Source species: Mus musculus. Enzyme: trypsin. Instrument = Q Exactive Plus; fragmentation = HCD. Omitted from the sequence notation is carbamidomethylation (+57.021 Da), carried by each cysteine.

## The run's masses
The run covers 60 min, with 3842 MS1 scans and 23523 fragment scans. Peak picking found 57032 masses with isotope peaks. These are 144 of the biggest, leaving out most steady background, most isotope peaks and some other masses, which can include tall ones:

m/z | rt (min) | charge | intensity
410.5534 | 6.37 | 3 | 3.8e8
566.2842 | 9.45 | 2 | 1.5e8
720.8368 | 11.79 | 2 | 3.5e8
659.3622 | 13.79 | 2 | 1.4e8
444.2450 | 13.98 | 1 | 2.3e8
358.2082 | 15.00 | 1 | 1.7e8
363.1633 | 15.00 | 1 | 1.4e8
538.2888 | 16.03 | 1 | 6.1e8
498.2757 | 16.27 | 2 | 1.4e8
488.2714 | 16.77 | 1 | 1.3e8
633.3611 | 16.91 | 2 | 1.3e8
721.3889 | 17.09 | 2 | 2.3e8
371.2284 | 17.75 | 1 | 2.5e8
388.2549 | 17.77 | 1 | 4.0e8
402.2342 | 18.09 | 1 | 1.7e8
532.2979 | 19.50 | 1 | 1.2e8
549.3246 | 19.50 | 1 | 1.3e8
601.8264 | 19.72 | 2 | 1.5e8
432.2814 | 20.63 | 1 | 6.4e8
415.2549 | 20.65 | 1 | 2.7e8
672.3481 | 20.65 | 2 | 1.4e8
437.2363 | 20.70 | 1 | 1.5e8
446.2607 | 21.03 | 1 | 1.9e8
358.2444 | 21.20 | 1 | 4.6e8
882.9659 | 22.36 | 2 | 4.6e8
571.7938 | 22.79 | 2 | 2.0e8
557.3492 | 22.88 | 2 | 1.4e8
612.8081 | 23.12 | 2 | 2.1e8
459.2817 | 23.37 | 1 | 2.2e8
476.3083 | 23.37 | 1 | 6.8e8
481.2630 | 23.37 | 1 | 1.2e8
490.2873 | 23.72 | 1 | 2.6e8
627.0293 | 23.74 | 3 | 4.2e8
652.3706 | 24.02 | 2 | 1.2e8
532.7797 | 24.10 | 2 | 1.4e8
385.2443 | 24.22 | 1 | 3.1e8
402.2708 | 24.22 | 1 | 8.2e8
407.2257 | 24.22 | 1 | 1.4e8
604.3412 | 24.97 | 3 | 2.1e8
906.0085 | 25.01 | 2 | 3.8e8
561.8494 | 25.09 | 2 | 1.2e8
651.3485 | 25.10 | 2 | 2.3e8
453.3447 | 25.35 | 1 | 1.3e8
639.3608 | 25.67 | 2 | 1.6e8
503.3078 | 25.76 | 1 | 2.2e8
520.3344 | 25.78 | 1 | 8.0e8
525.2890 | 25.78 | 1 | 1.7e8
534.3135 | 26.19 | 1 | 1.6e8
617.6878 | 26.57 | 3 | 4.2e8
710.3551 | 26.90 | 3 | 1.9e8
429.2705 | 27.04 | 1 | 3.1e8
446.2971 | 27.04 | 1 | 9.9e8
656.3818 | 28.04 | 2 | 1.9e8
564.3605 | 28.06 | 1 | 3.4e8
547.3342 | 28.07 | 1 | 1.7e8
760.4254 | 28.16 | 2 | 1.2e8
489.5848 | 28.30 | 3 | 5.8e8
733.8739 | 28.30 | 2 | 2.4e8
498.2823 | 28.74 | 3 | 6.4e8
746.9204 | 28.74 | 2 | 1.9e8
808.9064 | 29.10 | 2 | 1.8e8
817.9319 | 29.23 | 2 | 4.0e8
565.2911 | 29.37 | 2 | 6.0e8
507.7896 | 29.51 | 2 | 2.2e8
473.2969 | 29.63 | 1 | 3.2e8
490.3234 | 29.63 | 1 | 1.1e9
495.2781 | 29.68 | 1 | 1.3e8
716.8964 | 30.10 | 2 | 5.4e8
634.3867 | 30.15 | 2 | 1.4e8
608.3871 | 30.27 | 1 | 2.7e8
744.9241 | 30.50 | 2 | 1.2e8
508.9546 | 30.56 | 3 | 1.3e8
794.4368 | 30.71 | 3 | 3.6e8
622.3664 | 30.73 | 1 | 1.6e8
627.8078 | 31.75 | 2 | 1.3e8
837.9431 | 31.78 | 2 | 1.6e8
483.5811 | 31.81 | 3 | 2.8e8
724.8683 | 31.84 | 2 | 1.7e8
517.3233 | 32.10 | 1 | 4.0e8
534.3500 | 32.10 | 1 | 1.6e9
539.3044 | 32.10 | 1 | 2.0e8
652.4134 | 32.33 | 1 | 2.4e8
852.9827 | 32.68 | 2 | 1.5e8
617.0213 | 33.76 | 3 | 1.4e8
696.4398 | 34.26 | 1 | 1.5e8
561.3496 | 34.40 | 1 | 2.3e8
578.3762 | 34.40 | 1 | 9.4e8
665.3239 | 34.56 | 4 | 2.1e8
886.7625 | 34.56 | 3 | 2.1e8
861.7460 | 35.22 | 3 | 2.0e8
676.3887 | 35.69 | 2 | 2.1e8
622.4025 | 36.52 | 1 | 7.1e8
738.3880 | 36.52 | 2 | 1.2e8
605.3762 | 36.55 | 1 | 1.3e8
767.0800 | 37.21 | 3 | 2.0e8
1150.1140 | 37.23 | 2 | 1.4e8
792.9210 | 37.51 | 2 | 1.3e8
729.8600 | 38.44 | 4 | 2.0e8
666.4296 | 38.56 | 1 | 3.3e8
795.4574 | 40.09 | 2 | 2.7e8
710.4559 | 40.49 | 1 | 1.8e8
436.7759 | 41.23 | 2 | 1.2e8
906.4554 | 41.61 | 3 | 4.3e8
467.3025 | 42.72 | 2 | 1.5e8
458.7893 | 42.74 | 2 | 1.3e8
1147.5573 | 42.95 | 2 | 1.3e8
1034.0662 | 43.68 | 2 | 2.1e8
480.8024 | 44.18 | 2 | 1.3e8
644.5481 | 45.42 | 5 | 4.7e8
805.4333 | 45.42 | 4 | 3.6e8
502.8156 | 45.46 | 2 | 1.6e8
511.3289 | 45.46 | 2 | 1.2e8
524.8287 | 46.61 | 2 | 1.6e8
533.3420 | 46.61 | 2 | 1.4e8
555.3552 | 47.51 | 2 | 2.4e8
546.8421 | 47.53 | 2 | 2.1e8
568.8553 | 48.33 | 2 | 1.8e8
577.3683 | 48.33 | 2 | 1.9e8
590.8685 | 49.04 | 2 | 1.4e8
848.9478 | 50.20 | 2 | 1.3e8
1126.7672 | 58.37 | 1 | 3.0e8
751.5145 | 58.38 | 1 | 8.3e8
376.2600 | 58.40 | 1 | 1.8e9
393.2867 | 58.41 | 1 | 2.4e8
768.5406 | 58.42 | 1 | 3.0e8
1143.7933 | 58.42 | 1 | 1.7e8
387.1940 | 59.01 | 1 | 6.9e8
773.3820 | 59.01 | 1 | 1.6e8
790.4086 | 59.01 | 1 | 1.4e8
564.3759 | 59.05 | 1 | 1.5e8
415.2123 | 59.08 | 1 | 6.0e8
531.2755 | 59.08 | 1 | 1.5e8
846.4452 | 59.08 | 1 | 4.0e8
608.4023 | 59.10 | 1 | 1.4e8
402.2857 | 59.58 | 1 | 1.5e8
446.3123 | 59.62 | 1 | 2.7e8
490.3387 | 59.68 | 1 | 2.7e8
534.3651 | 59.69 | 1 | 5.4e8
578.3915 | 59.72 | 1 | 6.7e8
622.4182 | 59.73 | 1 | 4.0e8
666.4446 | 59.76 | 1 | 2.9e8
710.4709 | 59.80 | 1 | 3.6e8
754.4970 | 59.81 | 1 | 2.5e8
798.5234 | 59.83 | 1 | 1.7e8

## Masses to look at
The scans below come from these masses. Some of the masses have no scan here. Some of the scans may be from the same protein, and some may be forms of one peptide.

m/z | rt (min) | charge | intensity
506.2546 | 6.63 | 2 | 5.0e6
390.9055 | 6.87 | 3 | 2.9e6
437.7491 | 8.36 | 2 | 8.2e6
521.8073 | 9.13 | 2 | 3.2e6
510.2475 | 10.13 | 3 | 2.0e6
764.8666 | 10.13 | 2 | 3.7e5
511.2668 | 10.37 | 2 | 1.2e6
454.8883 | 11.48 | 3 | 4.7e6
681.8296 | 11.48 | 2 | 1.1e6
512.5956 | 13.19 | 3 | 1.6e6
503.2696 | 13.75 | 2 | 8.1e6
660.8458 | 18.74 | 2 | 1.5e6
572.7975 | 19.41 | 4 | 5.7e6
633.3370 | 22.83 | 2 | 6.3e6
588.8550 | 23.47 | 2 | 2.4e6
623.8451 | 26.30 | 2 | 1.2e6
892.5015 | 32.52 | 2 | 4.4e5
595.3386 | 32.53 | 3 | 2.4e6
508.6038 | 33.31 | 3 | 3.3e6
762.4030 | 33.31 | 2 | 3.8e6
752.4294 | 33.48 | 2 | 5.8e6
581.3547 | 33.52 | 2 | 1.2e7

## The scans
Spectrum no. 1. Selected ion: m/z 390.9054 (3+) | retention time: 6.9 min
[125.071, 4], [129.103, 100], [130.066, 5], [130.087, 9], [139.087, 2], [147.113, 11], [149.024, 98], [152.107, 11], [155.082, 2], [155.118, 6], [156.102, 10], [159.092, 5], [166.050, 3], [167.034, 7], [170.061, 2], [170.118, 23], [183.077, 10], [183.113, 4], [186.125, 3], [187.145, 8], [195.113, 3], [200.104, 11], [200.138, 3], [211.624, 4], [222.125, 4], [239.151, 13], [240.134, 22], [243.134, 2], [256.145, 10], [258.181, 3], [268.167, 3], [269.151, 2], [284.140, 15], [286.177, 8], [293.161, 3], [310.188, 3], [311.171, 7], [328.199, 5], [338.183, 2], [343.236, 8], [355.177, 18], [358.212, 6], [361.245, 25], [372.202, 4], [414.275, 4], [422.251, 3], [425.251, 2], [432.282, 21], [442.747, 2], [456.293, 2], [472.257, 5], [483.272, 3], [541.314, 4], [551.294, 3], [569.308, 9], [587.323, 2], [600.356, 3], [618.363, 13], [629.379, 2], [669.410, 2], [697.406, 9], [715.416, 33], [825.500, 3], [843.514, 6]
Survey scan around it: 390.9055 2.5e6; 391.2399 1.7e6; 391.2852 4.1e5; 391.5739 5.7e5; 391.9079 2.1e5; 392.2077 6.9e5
ID: KAQKPWAK[+86.0368]K, fairly confident, 90%
Source protein: Protein kinase C and casein kinase substrate in neurons protein 1 (Pacsin1, Q61644) (or a close relative)
Annotated peaks: y1-H2O = 129.103 | y5 = 715.416 | y2 = 361.245 | y3 = 432.282 | int(PWA) = 355.177 | y4 = 618.363 | y1 = 147.113 | y1-NH3 = 130.087 | int(PWAK[+86.0368]) = 569.308 | y2-H2O = 343.236 | b3-NH3 = 311.171 | y6 = 843.514 | y5^2+ = 358.212 | int(WAK[+86.0368]) = 472.257 | Imm-W = 159.092 | b3 = 328.199 | y3-H2O = 414.275 | b2-NH3 = 183.113 | int(KPWA) = 483.272 | b2 = 200.138 | b3-H2O = 310.188 | y4-H2O = 600.356 | b4 = 456.293 | int(AQKP) = 425.251

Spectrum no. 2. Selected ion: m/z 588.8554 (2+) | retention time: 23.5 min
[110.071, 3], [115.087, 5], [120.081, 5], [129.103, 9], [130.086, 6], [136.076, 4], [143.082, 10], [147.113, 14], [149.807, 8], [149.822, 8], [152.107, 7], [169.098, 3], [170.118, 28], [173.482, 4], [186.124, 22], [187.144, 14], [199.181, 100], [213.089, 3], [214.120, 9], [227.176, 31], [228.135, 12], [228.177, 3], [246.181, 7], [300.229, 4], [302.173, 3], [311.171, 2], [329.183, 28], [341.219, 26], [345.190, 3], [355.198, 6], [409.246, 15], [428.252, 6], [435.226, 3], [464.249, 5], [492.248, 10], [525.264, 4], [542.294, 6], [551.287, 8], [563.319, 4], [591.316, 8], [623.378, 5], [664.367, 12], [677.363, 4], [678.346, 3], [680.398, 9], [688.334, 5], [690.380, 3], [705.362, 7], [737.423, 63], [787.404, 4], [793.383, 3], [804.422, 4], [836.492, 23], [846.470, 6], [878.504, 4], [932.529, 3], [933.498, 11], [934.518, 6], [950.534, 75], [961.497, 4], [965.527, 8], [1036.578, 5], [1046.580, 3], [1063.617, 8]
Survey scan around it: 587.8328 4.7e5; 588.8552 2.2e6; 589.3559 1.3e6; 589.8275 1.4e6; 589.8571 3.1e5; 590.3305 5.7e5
ID: IINVGGK[+86.0368]YVK, fairly confident, 90%
Source protein: Ras-related protein Rab-4A (Rab4a, P56371)
Annotated peaks: a2 = 199.181 | y8 = 950.534 | y6 = 737.423 | b2 = 227.176 | int(GGK[+86.0368]) = 329.183 | b3 = 341.219 | y7 = 836.492 | int(NV-CO) = 186.124 | y3 = 409.246 | y1 = 147.113 | int(IN) = 228.135 | int(GGK[+86.0368]Y) = 492.248 | y1-H2O = 129.103 | y5 = 680.398 | int(NV) = 214.120 | y9 = 1063.617 | y2 = 246.181 | int(VGGK[+86.0368]) = 428.252 | y1-NH3 = 130.086 | y4 = 623.378 | Imm-Y = 136.076 | int(GK[+86.0368]Y) = 435.226 | b2 isotope = 228.177

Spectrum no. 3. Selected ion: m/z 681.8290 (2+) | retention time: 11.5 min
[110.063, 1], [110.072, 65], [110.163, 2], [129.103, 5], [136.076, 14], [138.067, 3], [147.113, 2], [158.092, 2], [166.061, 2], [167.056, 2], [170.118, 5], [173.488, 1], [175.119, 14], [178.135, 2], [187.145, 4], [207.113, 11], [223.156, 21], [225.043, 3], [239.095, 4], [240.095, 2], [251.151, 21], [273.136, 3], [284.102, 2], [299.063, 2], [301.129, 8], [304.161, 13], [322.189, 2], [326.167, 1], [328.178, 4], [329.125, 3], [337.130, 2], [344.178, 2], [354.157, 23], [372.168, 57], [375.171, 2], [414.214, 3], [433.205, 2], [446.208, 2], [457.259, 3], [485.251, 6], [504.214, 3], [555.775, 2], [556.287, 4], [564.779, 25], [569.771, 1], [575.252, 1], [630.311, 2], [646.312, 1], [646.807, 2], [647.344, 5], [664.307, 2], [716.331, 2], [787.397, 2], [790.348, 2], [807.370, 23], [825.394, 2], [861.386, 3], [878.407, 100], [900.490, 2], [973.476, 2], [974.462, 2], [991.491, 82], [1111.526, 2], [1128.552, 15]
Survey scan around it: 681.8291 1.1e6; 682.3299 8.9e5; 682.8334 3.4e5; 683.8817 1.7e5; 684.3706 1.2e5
ID: AYHLACK[+86.0368]EER, fairly confident, 90%
Source protein: Protein kinase C and casein kinase substrate in neurons protein 1 (Pacsin1, Q61644)
Annotated peaks: y6 = 878.407 | y7 = 991.491 | Imm-H = 110.072 | b3 = 372.168 | y8^2+ = 564.779 | b3-H2O = 354.157 | y5 = 807.370 | int(HL) = 251.151 | int(HL-CO) = 223.156 | y8 = 1128.552 | Imm-Y = 136.076 | y1 = 175.119 | y2 = 304.161 | a2 = 207.113 | int(YH) = 301.129 | b4 = 485.251 | y4 = 647.344 | b5 = 556.287 | int(YHL) = 414.214 | int(CK[+86.0368]E) = 504.214 | int(YH-CO) = 273.136 | a4 = 457.259 | y6-NH3 = 861.386 | y5-NH3 = 790.348 | int(HLA) = 322.189 | int(ACK[+86.0368]) = 446.208 | y8-H2O^2+ = 555.775 | y4-NH3 = 630.311 | int(CK[+86.0368]) = 375.171 | y8-NH3 = 1111.526 | y3 = 433.205 | y7-NH3 = 974.462 | y1-NH3 = 158.092 | y7-H2O = 973.476 | y9^2+ = 646.312 | int(ACK[+86.0368]E) = 575.252

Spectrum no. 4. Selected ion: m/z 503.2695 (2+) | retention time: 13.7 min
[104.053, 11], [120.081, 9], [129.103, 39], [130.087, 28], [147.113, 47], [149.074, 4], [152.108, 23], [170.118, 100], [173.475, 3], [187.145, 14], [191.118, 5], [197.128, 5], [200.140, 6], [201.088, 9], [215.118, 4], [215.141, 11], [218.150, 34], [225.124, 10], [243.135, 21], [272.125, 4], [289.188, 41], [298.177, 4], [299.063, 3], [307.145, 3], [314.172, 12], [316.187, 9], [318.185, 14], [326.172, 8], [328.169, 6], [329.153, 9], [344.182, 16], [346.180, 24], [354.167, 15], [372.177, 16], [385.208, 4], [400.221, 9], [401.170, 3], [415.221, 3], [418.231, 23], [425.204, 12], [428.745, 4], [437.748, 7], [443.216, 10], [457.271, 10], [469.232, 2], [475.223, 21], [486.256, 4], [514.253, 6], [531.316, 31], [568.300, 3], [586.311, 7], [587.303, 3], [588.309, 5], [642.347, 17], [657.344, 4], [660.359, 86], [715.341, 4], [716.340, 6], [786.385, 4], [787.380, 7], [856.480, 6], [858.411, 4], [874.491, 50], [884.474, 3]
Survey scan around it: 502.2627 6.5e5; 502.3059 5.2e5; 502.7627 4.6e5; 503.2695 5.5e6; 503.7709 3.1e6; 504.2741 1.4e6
ID: MK[+86.0368]ELEAAK, fairly confident, 90%
Source protein: Protein kinase C and casein kinase substrate in neurons protein 1 (Pacsin1, Q61644)
Annotated peaks: y6 = 660.359 | y7 = 874.491 | y1 = 147.113 | y3 = 289.188 | y1-H2O = 129.103 | y2 = 218.150 | y5 = 531.316 | y1-NH3 = 130.087 | b2 = 346.180 | y4 = 418.231 | b3 = 475.223 | int(EL) = 243.135 | y6-H2O = 642.347 | int(ELE) = 372.177 | int(K[+86.0368]E) = 344.182 | int(ELE-H2O) = 354.167 | a2 = 318.185 | int(LEA) = 314.172 | Imm-M = 104.053 | int(EL-CO) = 215.141 | int(EL-H2O) = 225.124 | int(ELEA) = 443.216 | y4-H2O = 400.221 | int(K[+86.0368]E-CO) = 316.187 | int(EA) = 201.088 | b2-NH3 = 329.153 | int(K[+86.0368]E-H2O) = 326.172 | y7^2+ = 437.748 | int(K[+86.0368]ELE) = 586.311 | y2-H2O = 200.140 | y7-H2O = 856.480 | b2-H2O = 328.169 | b4 = 588.309 | int(LEAA) = 385.208 | int(EAA) = 272.125 | y7-H2O^2+ = 428.745

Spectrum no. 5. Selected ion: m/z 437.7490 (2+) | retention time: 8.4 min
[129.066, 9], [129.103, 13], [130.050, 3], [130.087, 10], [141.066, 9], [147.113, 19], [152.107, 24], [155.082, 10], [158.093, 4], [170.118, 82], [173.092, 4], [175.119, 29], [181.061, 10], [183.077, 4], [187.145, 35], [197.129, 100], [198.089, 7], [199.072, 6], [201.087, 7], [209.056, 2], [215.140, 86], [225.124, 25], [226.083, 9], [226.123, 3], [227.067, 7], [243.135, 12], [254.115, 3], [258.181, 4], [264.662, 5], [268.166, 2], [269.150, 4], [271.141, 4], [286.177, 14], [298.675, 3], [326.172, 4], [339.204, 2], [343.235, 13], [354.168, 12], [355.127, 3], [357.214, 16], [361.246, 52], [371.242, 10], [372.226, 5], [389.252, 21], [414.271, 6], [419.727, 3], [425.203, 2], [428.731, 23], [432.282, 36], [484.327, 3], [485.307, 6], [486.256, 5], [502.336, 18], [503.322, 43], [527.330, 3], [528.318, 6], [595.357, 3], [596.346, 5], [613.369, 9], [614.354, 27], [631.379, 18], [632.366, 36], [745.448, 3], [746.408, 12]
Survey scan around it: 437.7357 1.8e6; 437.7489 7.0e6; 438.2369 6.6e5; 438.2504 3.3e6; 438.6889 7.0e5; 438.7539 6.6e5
ID: ELEAAK[+86.0368]K, fairly confident, 90%
Source protein: Protein kinase C and casein kinase substrate in neurons protein 1 (Pacsin1, Q61644) (or a close relative)
Annotated peaks: a2 = 215.140 | y2 = 361.246 | y4 = 503.322 | y3 = 432.282 | y5 = 632.366 | y5-H2O = 614.354 | b2-H2O = 225.124 | y1 = 147.113 | int(AAK[+86.0368]) = 357.214 | y2-H2O = 343.235 | y1-H2O = 129.103 | b3-H2O = 354.168 | b2 = 243.135 | y1-NH3 = 130.087 | y3-H2O = 414.271 | y4-H2O = 485.307 | int(EAAK[+86.0368]) = 486.256 | y6 = 745.448 | b4-H2O = 425.203

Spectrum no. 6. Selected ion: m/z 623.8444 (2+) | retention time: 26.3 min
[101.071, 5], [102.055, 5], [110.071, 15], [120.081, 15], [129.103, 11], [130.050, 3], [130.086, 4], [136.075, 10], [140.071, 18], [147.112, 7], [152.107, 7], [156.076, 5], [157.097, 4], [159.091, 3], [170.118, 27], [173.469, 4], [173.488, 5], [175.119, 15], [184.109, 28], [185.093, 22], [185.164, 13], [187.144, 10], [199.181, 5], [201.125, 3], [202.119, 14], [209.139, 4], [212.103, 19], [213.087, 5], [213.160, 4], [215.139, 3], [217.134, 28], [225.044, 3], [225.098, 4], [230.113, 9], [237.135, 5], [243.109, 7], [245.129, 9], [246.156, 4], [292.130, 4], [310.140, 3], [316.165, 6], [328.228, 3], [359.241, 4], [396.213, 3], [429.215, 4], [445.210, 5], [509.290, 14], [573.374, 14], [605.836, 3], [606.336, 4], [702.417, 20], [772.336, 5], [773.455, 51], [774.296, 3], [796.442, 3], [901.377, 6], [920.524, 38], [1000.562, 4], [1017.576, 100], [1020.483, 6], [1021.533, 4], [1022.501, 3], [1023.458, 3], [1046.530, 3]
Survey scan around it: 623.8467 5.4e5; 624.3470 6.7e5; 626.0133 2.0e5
ID: QTPFAEK[+86.0368]LAR, fairly confident, 90%
Source protein: MAP kinase-activating death domain protein (Madd, Q80U28)
Annotated peaks: y8 = 1017.576 | y6 = 773.455 | y7 = 920.524 | int(PF-CO) = 217.134 | y5 = 702.417 | b2-H2O = 212.103 | y1 = 175.119 | Imm-F = 120.081 | a2 = 202.119 | y4 = 573.374 | y8^2+ = 509.290 | b2 = 230.113 | int(PF) = 245.129 | int(PFA) = 316.165 | int(PFAE) = 445.210 | b2-NH3 = 213.087 | Imm-E = 102.055 | a1 = 101.071 | y3 = 359.241 | y2 = 246.156 | b3-NH3 = 310.140

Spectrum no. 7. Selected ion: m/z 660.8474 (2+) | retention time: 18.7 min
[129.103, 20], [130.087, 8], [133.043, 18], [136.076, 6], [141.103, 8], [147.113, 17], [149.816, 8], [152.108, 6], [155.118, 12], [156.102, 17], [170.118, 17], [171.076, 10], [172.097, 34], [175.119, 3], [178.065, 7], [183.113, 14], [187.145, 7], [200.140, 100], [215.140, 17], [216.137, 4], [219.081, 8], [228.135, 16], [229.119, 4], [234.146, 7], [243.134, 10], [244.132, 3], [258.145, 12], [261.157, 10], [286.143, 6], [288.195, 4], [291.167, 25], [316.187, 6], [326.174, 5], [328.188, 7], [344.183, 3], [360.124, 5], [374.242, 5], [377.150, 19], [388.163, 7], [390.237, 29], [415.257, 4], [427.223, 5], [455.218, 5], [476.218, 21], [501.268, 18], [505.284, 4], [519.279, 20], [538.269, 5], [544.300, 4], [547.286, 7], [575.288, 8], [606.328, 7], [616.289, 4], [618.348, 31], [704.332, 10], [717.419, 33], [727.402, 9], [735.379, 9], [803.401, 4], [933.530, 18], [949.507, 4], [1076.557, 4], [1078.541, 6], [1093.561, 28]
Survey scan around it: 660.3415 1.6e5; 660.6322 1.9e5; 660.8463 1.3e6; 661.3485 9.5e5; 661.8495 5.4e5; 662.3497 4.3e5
ID: LEEK[+86.0368]ETMLNK, tentative, 40%
Source protein: ELKS/Rab6-interacting/CAST family member 1 (Erc1, Q99MI1), if the peptide is right
Annotated peaks: y1-H2O = 129.103 | y1 = 147.113 | a2 = 215.140 | y2 = 261.157 | b2 = 243.134 | y6 = 735.379 | y1-NH3 = 130.087 | y5 = 606.328 | y8 = 1078.541 | y3 = 374.242 | y4 = 505.284 | y7 = 949.507 | y2-NH3 = 244.132 | a3 = 344.183

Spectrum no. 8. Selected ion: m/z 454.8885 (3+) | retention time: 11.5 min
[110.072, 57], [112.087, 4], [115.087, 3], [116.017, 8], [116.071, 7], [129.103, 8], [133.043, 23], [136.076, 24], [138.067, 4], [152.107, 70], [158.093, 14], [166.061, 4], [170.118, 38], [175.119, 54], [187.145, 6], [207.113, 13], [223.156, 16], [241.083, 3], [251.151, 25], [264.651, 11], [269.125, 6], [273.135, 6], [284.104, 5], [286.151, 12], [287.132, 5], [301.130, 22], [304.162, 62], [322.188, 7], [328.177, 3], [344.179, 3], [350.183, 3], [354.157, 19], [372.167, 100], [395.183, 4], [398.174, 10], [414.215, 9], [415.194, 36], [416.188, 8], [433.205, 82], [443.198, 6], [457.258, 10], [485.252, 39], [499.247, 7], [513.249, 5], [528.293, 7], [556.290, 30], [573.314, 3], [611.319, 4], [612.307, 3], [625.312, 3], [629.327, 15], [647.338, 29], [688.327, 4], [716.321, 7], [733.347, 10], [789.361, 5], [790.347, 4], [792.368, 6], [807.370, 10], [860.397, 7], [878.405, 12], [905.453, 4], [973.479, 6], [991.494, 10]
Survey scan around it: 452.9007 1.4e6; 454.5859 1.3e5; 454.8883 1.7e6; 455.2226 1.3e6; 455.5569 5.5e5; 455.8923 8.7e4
Same neutral mass as scan 3, in a different charge state and at about the same time. Shared peaks include that scan's b5, y1, y2, y3, y4, y5, y6 and y7.
ID: AYHLACK[+86.0368]EER, fairly confident, 90%
Source protein: Protein kinase C and casein kinase substrate in neurons protein 1 (Pacsin1, Q61644)
Annotated peaks: b3 = 372.167 | y3 = 433.205 | y2 = 304.162 | Imm-H = 110.072 | y1 = 175.119 | b4 = 485.252 | y3-H2O = 415.194 | b5 = 556.290 | y4 = 647.338 | int(HL) = 251.151 | Imm-Y = 136.076 | Imm-C(cam) = 133.043 | int(YH) = 301.130 | b3-H2O = 354.157 | int(HL-CO) = 223.156 | y4-H2O = 629.327 | y1-NH3 = 158.093 | a2 = 207.113 | y2-H2O = 286.151 | y6 = 878.405 | a4 = 457.258 | y5 = 807.370 | y7 = 991.494 | int(YHL) = 414.215 | y6-H2O = 860.397 | int(HLA) = 322.188 | b6 = 716.321 | a5 = 528.293 | int(YH-CO) = 273.135 | y7-H2O = 973.479 | y5-H2O = 789.361 | a6 = 688.327 | y5-NH3 = 790.347 | Imm-R-NH3 = 112.087 | y5-H2O^2+ = 395.183

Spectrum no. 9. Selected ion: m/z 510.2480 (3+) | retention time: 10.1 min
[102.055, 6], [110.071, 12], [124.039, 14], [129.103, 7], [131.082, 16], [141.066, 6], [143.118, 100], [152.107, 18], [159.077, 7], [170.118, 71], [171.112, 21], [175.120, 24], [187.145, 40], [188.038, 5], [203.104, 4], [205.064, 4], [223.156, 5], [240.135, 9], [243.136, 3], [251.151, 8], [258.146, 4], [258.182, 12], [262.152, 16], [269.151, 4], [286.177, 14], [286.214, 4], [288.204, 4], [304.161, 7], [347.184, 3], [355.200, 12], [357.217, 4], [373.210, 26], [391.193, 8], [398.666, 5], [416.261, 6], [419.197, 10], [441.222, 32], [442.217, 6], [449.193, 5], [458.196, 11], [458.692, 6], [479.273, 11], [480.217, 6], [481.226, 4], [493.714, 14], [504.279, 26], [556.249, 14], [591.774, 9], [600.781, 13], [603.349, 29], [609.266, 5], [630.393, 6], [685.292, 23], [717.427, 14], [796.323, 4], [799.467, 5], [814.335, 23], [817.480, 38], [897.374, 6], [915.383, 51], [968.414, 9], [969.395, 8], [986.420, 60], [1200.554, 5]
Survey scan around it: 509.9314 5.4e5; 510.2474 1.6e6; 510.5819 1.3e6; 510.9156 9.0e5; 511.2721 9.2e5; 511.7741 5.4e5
ID: GLSAK[+86.0368]ATEEDHER, fairly confident, 90%
Source protein: ELKS/Rab6-interacting/CAST family member 1 (Erc1, Q99MI1)
Annotated peaks: a2 = 143.118 | y8 = 986.420 | y7 = 915.383 | y3 = 441.222 | int(SAK[+86.0368]) = 373.210 | y1 = 175.120 | y5 = 685.292 | y6 = 814.335 | b2 = 171.112 | int(SA-CO) = 131.082 | y8^2+ = 493.714 | y4 = 556.249 | int(AK[+86.0368]) = 286.177 | y9^2+ = 600.781 | int(AK[+86.0368]-CO) = 258.182 | Imm-H = 110.071 | int(SAK[+86.0368]-H2O) = 355.200 | y7^2+ = 458.196 | y9-H2O^2+ = 591.774 | y8-H2O = 968.414 | b3-H2O = 240.135 | y8-NH3 = 969.395 | y2 = 304.161 | int(SA) = 159.077 | int(SA-H2O) = 141.066 | y7-H2O = 897.374 | Imm-E = 102.055 | y6-H2O^2+ = 398.666 | y9 = 1200.554 | y7-H2O^2+ = 449.193 | b3 = 258.146 | y6-H2O = 796.323 | int(AK[+86.0368]A) = 357.217

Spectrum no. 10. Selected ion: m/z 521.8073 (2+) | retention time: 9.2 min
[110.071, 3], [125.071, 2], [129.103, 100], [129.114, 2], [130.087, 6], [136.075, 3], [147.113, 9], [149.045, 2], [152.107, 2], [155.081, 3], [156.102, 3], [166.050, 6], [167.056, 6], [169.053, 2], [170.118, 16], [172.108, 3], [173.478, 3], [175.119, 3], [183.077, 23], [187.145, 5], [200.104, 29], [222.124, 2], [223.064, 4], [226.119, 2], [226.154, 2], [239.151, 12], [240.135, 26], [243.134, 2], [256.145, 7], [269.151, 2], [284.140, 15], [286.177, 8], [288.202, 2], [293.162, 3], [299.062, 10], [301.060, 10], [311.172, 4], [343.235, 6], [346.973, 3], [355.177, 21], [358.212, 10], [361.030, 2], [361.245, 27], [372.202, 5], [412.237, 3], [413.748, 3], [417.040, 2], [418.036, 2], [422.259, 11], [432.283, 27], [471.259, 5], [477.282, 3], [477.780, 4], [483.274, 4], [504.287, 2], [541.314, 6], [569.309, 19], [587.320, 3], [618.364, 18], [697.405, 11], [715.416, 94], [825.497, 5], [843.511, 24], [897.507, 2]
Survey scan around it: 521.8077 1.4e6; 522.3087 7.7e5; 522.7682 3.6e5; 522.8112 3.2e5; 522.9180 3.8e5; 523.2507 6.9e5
Compared with scan 1, this peptide measures about 128.09 Da lighter. Recurring here: scan 1's y1, y2, y3, y4, y5, y5^2+ and y6. Moved by the same mass: scan 1's b3 to 200.104 (b2 here).
ID: AQKPWAK[+86.0368]K, fairly confident, 90%
Source protein: Protein kinase C and casein kinase substrate in neurons protein 1 (Pacsin1, Q61644) (or a close relative)
Annotated peaks: y1-H2O = 129.103 | y5 = 715.416 | b2 = 200.104 | y3 = 432.283 | y2 = 361.245 | y6 = 843.511 | b2-NH3 = 183.077 | int(PWA) = 355.177 | int(PWAK[+86.0368]) = 569.309 | y4 = 618.364 | int(PW) = 284.140 | y6^2+ = 422.259 | y5^2+ = 358.212 | y1 = 147.113 | int(AK[+86.0368]) = 286.177 | int(PW-CO) = 256.145 | y1-NH3 = 130.087 | y2-H2O = 343.235 | y7-NH3^2+ = 477.780 | int(KPWA) = 483.274 | b3-NH3 = 311.172 | int(KPW) = 412.237 | a2 = 172.108 | y6-NH3^2+ = 413.748 | int(KP) = 226.154

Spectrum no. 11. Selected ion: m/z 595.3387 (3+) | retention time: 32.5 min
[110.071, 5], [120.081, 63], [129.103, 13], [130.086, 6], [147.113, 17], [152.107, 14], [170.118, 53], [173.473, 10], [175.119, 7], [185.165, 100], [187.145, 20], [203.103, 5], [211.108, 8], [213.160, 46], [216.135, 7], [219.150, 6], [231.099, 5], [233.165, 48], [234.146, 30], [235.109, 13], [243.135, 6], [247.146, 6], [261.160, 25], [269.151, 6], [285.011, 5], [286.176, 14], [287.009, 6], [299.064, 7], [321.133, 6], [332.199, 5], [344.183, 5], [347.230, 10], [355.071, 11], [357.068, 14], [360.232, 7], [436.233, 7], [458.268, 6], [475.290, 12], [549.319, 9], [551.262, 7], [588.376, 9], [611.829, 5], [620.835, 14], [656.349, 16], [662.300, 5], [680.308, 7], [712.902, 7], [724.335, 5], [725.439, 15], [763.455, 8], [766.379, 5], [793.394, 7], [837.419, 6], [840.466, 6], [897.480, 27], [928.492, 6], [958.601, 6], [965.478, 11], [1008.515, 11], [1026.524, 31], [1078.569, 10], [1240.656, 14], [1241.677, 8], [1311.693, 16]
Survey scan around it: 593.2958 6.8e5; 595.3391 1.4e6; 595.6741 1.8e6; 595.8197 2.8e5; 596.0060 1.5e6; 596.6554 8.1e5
ID: LVFLAK[+86.0368]EGDHLQISK, fairly confident, 90%
Source protein: Palmitoyl-protein thioesterase 1 (Ppt1, O88531)
Annotated peaks: a2 = 185.165 | Imm-F = 120.081 | int(FL-CO) = 233.165 | b2 = 213.160 | y9 = 1026.524 | y2 = 234.146 | y8 = 897.480 | int(FL) = 261.160 | y1 = 147.113 | y11^2+ = 656.349 | y11 = 1311.693 | y6 = 725.439 | y10 = 1240.656 | y10^2+ = 620.835 | y5-NH3^2+ = 286.176 | y1-H2O = 129.103 | y4 = 475.290 | y9-H2O = 1008.515 | y3 = 347.230 | y5 = 588.376 | b3 = 360.232 | y2-H2O = 216.135 | y12^2+ = 712.902 | int(VF) = 247.146 | y4-NH3 = 458.268 | y1-NH3 = 130.086 | y7 = 840.466 | int(VF-CO) = 219.150 | Imm-H = 110.071 | int(FLA) = 332.199 | y10-H2O^2+ = 611.829 | int(K[+86.0368]E) = 344.183

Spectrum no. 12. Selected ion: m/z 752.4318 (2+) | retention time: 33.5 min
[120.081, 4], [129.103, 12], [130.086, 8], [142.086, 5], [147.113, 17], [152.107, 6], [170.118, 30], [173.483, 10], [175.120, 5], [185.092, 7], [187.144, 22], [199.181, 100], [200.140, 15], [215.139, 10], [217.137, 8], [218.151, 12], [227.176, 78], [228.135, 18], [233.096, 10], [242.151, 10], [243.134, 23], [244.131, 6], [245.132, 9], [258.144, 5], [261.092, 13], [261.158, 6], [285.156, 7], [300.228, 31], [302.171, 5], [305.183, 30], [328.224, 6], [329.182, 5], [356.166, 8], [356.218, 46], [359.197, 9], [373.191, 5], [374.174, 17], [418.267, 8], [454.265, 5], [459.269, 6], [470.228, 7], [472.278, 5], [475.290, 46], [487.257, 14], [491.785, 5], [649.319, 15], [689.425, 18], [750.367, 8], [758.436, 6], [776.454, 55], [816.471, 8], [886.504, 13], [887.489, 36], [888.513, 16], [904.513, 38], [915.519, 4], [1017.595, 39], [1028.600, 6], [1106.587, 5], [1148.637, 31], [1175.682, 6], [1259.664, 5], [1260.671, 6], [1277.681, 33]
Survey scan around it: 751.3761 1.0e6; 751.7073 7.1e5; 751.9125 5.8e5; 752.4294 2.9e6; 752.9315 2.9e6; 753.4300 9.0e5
ID: LLEMLQSK[+86.0368]GLSAK, fairly confident, 90%
Source protein: ELKS/Rab6-interacting/CAST family member 1 (Erc1, Q99MI1)
Annotated peaks: a2 = 199.181 | b2 = 227.176 | y7 = 776.454 | b3 = 356.218 | y5 = 475.290 | y9 = 1017.595 | y8 = 904.513 | y8-NH3 = 887.489 | y11 = 1277.681 | y10 = 1148.637 | y3 = 305.183 | int(LE) = 243.134 | y6 = 689.425 | int(LEM) = 374.174 | y1 = 147.113 | y2-H2O = 200.140 | b4 = 487.257 | y8-H2O = 886.504 | int(EM) = 261.092 | y1-H2O = 129.103 | y2 = 218.151 | int(LE-CO) = 215.139 | int(EM-CO) = 233.096 | int(LQ) = 242.151 | int(ML) = 245.132 | int(LEM-H2O) = 356.166 | y4 = 418.267 | y1-NH3 = 130.086 | int(ML-CO) = 217.137 | y7-H2O = 758.436 | a3 = 328.224 | y11-H2O isotope = 1260.671 | int(MLQ) = 373.191 | y11-H2O = 1259.664 | int(SK[+86.0368]) = 302.171 | int(GLS) = 258.144 | int(LQS) = 329.182 | int(SK[+86.0368]GL) = 472.278

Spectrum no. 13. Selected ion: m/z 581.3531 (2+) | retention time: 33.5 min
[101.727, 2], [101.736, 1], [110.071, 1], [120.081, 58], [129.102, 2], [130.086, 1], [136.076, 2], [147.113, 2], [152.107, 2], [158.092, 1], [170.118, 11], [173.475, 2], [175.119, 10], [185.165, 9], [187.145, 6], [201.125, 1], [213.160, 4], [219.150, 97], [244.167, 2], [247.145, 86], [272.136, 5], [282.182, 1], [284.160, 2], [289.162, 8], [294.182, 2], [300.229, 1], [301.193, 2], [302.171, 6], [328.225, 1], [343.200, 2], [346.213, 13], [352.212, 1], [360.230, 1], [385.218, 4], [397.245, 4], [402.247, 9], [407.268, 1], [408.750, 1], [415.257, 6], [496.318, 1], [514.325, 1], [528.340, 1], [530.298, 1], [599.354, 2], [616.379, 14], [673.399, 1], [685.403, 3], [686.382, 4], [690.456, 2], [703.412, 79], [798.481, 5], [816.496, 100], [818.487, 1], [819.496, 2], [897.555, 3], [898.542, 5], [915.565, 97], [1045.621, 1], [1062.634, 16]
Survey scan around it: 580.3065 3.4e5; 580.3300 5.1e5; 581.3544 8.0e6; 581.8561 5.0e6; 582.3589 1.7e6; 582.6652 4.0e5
ID: VFVLSK[+86.0368]LNR, fairly confident, 90%
Source protein: MAP kinase-activating death domain protein (Madd, Q80U28)
Annotated peaks: y6 = 816.496 | a2 = 219.150 | y7 = 915.565 | b2 = 247.145 | y5 = 703.412 | Imm-F = 120.081 | y8 = 1062.634 | y4 = 616.379 | b3 = 346.213 | y1 = 175.119 | y3 = 402.247 | int(VL-CO) = 185.165 | y2 = 289.162 | int(SK[+86.0368]) = 302.171 | int(LSK[+86.0368]) = 415.257 | y6-H2O = 798.481 | y7-NH3 = 898.542 | y2-NH3 = 272.136 | int(VL) = 213.160 | y3-NH3 = 385.218 | y5-NH3 = 686.382 | int(LSK[+86.0368]-H2O) = 397.245 | y7-H2O = 897.555 | y5-H2O = 685.403 | y4-NH3 = 599.354 | int(SK[+86.0368]-H2O) = 284.160 | y1-NH3 = 158.092 | int(VLSK[+86.0368]) = 514.325 | int(FVL) = 360.230 | int(LS) = 201.125 | int(LSK[+86.0368]L) = 528.340 | y6^2+ = 408.750 | y5^2+ = 352.212 | int(K[+86.0368]L) = 328.225 | int(K[+86.0368]L-CO) = 300.229

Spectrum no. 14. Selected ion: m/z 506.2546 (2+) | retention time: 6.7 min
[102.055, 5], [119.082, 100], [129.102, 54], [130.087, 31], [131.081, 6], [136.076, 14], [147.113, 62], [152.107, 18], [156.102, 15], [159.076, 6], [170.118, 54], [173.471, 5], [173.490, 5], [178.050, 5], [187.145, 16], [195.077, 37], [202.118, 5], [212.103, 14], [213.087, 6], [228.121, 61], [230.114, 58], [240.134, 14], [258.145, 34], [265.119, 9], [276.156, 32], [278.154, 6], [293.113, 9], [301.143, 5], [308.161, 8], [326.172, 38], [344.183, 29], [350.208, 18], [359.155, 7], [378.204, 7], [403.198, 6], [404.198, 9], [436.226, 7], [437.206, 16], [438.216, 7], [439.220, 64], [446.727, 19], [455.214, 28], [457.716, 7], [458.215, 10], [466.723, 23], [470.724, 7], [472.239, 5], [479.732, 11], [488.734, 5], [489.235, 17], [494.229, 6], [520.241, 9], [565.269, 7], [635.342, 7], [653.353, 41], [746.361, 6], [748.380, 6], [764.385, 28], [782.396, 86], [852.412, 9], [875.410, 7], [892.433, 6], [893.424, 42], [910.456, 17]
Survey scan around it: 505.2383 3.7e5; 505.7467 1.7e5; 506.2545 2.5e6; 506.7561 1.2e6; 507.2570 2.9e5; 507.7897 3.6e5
ID: TQEK[+86.0368]YEK, fairly confident, 90%
Source protein: Protein kinase C and casein kinase substrate in neurons protein 1 (Pacsin1, Q61644)
Annotated peaks: y5 = 782.396 | y3 = 439.220 | y1 = 147.113 | b2 = 230.114 | y1-H2O = 129.102 | y6-NH3 = 893.424 | y4 = 653.353 | int(EK[+86.0368]-H2O) = 326.172 | y2-H2O = 258.145 | y2 = 276.156 | y1-NH3 = 130.087 | int(EK[+86.0368]) = 344.183 | y5-H2O = 764.385 | y6-H2O^2+ = 446.727 | int(K[+86.0368]Y-CO) = 350.208 | y6 = 910.456 | b2-H2O = 212.103 | Imm-Y = 136.076 | int(YE) = 293.113 | int(YE-CO) = 265.119 | int(K[+86.0368]Y) = 378.204 | b3 = 359.155 | y4-H2O = 635.342 | b2-NH3 = 213.087 | a2 = 202.118 | int(QEK[+86.0368]) = 472.239 | Imm-E = 102.055

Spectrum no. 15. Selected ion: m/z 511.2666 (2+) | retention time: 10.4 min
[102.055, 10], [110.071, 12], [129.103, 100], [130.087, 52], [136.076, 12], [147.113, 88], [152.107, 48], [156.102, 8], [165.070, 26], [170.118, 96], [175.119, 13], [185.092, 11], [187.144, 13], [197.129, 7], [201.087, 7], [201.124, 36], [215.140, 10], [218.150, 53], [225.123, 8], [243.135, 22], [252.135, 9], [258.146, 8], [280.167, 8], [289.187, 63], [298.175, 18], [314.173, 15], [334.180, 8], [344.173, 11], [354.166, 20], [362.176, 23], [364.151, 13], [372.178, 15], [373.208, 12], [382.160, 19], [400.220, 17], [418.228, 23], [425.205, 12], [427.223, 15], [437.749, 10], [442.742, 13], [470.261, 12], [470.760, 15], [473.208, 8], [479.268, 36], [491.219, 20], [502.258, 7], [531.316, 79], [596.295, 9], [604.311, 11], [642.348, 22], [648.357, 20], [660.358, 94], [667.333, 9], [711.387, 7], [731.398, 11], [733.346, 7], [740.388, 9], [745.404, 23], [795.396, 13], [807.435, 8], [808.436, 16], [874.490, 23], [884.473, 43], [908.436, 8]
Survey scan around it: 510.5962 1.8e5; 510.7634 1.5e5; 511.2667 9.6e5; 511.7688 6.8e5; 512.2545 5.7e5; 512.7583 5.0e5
Relative to scan 4, the neutral mass is about 15.99 Da heavier. Shared peaks include scan 4's y1, y2, y3, y4, y5, y6, y7 and y7^2+. Shifted by that mass: that scan's b2 to 362.176, b3 to 491.219.
ID: M[+15.9949]K[+86.0368]ELEAAK, fairly confident, 90%
Source protein: Protein kinase C and casein kinase substrate in neurons protein 1 (Pacsin1, Q61644)
Annotated peaks: y1-H2O = 129.103 | y6 = 660.358 | y1 = 147.113 | y5 = 531.316 | y3 = 289.187 | y2 = 218.150 | y1-NH3 = 130.087 | y2-NH3 = 201.124 | parent-CH4SO^2+ = 479.268 | y4 = 418.228 | y7 = 874.490 | b2 = 362.176 | y6-H2O = 642.348 | int(EL) = 243.135 | int(ELE-H2O) = 354.166 | b3 = 491.219 | b2-CH4SO = 298.175 | y4-H2O = 400.220 | int(ELE) = 372.178 | b3-CH4SO = 427.223 | int(LEA) = 314.173 | Imm-E = 102.055 | y7^2+ = 437.749 | int(EL-CO) = 215.140 | b6-CH4SO = 740.388 | int(EL-H2O) = 225.123 | a2 = 334.180 | b3-H2O = 473.208 | int(EA) = 201.087 | parent-H2O^2+ = 502.258 | b5 = 733.346

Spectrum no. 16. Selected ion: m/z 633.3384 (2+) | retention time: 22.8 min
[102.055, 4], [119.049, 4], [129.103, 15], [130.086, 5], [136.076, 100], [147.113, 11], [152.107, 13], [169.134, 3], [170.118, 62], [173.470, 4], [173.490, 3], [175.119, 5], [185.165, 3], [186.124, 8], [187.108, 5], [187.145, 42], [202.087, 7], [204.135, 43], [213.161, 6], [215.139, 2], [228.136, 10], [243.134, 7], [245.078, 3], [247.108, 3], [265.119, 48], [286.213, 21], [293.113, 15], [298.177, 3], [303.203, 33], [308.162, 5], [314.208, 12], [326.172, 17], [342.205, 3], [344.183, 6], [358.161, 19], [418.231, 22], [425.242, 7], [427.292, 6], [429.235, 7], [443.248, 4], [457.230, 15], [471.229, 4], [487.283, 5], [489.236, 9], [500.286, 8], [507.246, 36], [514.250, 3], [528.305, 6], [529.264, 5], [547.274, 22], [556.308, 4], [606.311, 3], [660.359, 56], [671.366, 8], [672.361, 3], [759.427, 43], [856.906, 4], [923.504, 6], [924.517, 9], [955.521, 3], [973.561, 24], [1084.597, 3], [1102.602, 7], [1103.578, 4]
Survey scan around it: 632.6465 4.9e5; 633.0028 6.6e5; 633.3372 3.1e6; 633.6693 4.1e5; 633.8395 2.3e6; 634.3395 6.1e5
ID: YEK[+86.0368]VLEDVGK, fairly confident, 90%
Source protein: Protein kinase C and casein kinase substrate in neurons protein 1 (Pacsin1, Q61644)
Annotated peaks: Imm-Y = 136.076 | y6 = 660.359 | a2 = 265.119 | y7 = 759.427 | y2 = 204.135 | b3 = 507.246 | y3 = 303.203 | y8 = 973.561 | y4 = 418.231 | y5 = 547.274 | int(K[+86.0368]V-CO) = 286.213 | int(LED) = 358.161 | int(EK[+86.0368]-H2O) = 326.172 | int(VLED) = 457.230 | y1-H2O = 129.103 | b2 = 293.113 | int(K[+86.0368]V) = 314.208 | y1 = 147.113 | b3-H2O = 489.236 | y2-H2O = 186.124 | int(EK[+86.0368]V-H2O) = 425.242 | int(LE) = 243.134 | y9 = 1102.602 | int(VL) = 213.161 | int(EK[+86.0368]) = 344.183 | int(K[+86.0368]VL) = 427.292 | y2-NH3 = 187.108 | y5-H2O = 529.264 | y8^2+ = 487.283 | y1-NH3 = 130.086 | int(EK[+86.0368]V) = 443.248 | Imm-E = 102.055 | int(VL-CO) = 185.165 | b4 = 606.311 | int(ED) = 245.078 | y9-H2O = 1084.597 | int(VLE) = 342.205 | int(LE-CO) = 215.139

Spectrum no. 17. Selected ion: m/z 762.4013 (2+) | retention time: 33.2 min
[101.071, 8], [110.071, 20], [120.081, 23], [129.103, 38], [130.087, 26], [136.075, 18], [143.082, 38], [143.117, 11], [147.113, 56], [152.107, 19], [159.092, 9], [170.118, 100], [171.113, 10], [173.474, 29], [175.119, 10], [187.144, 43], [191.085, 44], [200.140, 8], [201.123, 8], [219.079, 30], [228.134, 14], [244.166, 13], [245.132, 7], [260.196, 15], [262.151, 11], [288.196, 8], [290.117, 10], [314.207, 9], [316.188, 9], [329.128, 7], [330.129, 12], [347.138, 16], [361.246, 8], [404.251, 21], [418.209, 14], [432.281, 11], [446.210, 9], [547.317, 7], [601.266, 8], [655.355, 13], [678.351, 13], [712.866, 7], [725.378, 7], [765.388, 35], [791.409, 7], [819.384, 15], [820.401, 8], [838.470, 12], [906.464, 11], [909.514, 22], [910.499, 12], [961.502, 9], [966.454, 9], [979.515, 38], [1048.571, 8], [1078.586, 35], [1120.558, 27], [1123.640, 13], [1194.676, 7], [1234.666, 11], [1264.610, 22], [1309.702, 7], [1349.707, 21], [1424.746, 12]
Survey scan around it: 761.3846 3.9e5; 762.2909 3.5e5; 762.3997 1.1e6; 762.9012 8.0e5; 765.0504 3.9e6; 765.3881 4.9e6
ID: SMAGVVK[+86.0368]SMDATLK, fairly confident, 90%
Source protein: Charged multivesicular body protein 1B1 (Chmp1b1, Q99LU0)
Annotated peaks: y1 = 147.113 | a2 = 191.085 | y1-H2O = 129.103 | y8 = 979.515 | y7 = 765.388 | y9 = 1078.586 | b2 = 219.079 | y1-NH3 = 130.087 | b12 = 1264.610 | b4 = 347.138 | y2 = 260.196 | int(AGV) = 228.134 | y6 = 678.351 | y4 = 432.281 | y11 = 1234.666 | b3 = 290.117 | y8-H2O = 961.502 | b5 = 446.210 | y3 = 361.246 | b4-H2O = 329.128 | y5 = 547.317

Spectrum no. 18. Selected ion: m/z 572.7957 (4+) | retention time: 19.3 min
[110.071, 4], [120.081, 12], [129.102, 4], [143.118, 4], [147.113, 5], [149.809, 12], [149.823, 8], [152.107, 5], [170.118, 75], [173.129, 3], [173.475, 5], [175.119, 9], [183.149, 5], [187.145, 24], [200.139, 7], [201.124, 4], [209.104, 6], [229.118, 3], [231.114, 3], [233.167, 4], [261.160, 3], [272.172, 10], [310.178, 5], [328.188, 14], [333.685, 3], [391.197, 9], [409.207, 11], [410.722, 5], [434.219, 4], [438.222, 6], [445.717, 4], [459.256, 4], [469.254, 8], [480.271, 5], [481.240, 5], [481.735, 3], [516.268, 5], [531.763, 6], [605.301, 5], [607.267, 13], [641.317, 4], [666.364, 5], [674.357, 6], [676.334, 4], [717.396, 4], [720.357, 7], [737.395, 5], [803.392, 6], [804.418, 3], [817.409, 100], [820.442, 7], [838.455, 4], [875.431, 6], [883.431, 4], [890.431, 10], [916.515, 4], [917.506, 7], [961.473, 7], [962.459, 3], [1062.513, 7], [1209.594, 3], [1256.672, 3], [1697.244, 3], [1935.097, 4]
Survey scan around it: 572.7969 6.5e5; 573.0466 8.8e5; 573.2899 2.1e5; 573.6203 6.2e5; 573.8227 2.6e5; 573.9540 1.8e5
ID: AHATAK[+86.0368]ATVAAFTASEGHAHPR, fairly confident, 90%
Source protein: Protein lin-7 homolog B (Lin7b, O88951)
Annotated peaks: Imm-F = 120.081 | y8 = 890.431 | y2 = 272.172 | y1 = 175.119 | b9^2+ = 469.254 | y10 = 1062.513 | b8-H2O = 820.442 | b7-NH3 = 720.357 | y9 = 961.473 | y7 = 803.392 | y10^2+ = 531.763 | y6 = 674.357 | b2 = 209.104 | y11^2+ = 605.301 | b7 = 737.395 | b8-H2O^2+ = 410.722 | y4 = 480.271 | y9^2+ = 481.240 | b6 = 666.364 | y8^2+ = 445.717 | b8 = 838.455 | y13^2+ = 676.334 | b5-H2O = 434.219 | Imm-H = 110.071 | b6^2+ = 333.685 | y11 = 1209.594

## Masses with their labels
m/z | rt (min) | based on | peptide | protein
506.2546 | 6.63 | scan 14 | TQEK[+86.0368]YEK | Pacsin1
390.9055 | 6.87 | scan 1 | KAQKPWAK[+86.0368]K | Pacsin1 (or a close relative)
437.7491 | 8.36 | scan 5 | ELEAAK[+86.0368]K | Pacsin1 (or a close relative)
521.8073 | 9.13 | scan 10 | AQKPWAK[+86.0368]K | Pacsin1 (or a close relative)
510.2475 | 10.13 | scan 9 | GLSAK[+86.0368]ATEEDHER | Erc1
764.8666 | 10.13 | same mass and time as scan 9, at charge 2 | GLSAK[+86.0368]ATEEDHER | Erc1
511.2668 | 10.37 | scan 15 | M[+15.9949]K[+86.0368]ELEAAK | Pacsin1
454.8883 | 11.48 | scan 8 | AYHLACK[+86.0368]EER | Pacsin1
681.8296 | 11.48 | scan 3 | AYHLACK[+86.0368]EER | Pacsin1
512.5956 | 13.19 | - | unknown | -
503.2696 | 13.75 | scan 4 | MK[+86.0368]ELEAAK | Pacsin1
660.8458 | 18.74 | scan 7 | LEEK[+86.0368]ETMLNK (only a guess) | Erc1, if the peptide is right
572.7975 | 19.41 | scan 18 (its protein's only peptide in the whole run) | AHATAK[+86.0368]ATVAAFTASEGHAHPR | Lin7b (rests on one peptide)
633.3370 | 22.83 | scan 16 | YEK[+86.0368]VLEDVGK | Pacsin1
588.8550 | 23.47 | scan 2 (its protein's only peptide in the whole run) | IINVGGK[+86.0368]YVK | Rab4a (rests on one peptide)
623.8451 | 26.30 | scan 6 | QTPFAEK[+86.0368]LAR | Madd
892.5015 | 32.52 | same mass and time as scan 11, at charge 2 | LVFLAK[+86.0368]EGDHLQISK | Ppt1
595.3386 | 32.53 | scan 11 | LVFLAK[+86.0368]EGDHLQISK | Ppt1
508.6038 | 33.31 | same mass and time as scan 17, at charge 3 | SMAGVVK[+86.0368]SMDATLK | Chmp1b1
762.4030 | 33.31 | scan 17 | SMAGVVK[+86.0368]SMDATLK | Chmp1b1
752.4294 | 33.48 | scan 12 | LLEMLQSK[+86.0368]GLSAK | Erc1
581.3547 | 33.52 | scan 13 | VFVLSK[+86.0368]LNR | Madd

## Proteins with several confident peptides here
- Scans 1, 3, 4, 5, 8, 10, 14, 15 and 16: 7 peptides of Protein kinase C and casein kinase substrate in neurons protein 1 (Pacsin1, Q61644). These scans cover residues 138-165 and 202-215 of its 441 residues. 3 of the peptides could also come from a close relative.
- Scans 6 and 13: 2 peptides of MAP kinase-activating death domain protein (Madd, Q80U28). These scans cover residues 534-543 and 976-984 of its 1577 residues.
- Scans 9 and 12: 2 peptides of ELKS/Rab6-interacting/CAST family member 1 (Erc1, Q99MI1). These scans cover residues 312-332 of its 1120 residues. Scan 7 may belong here too.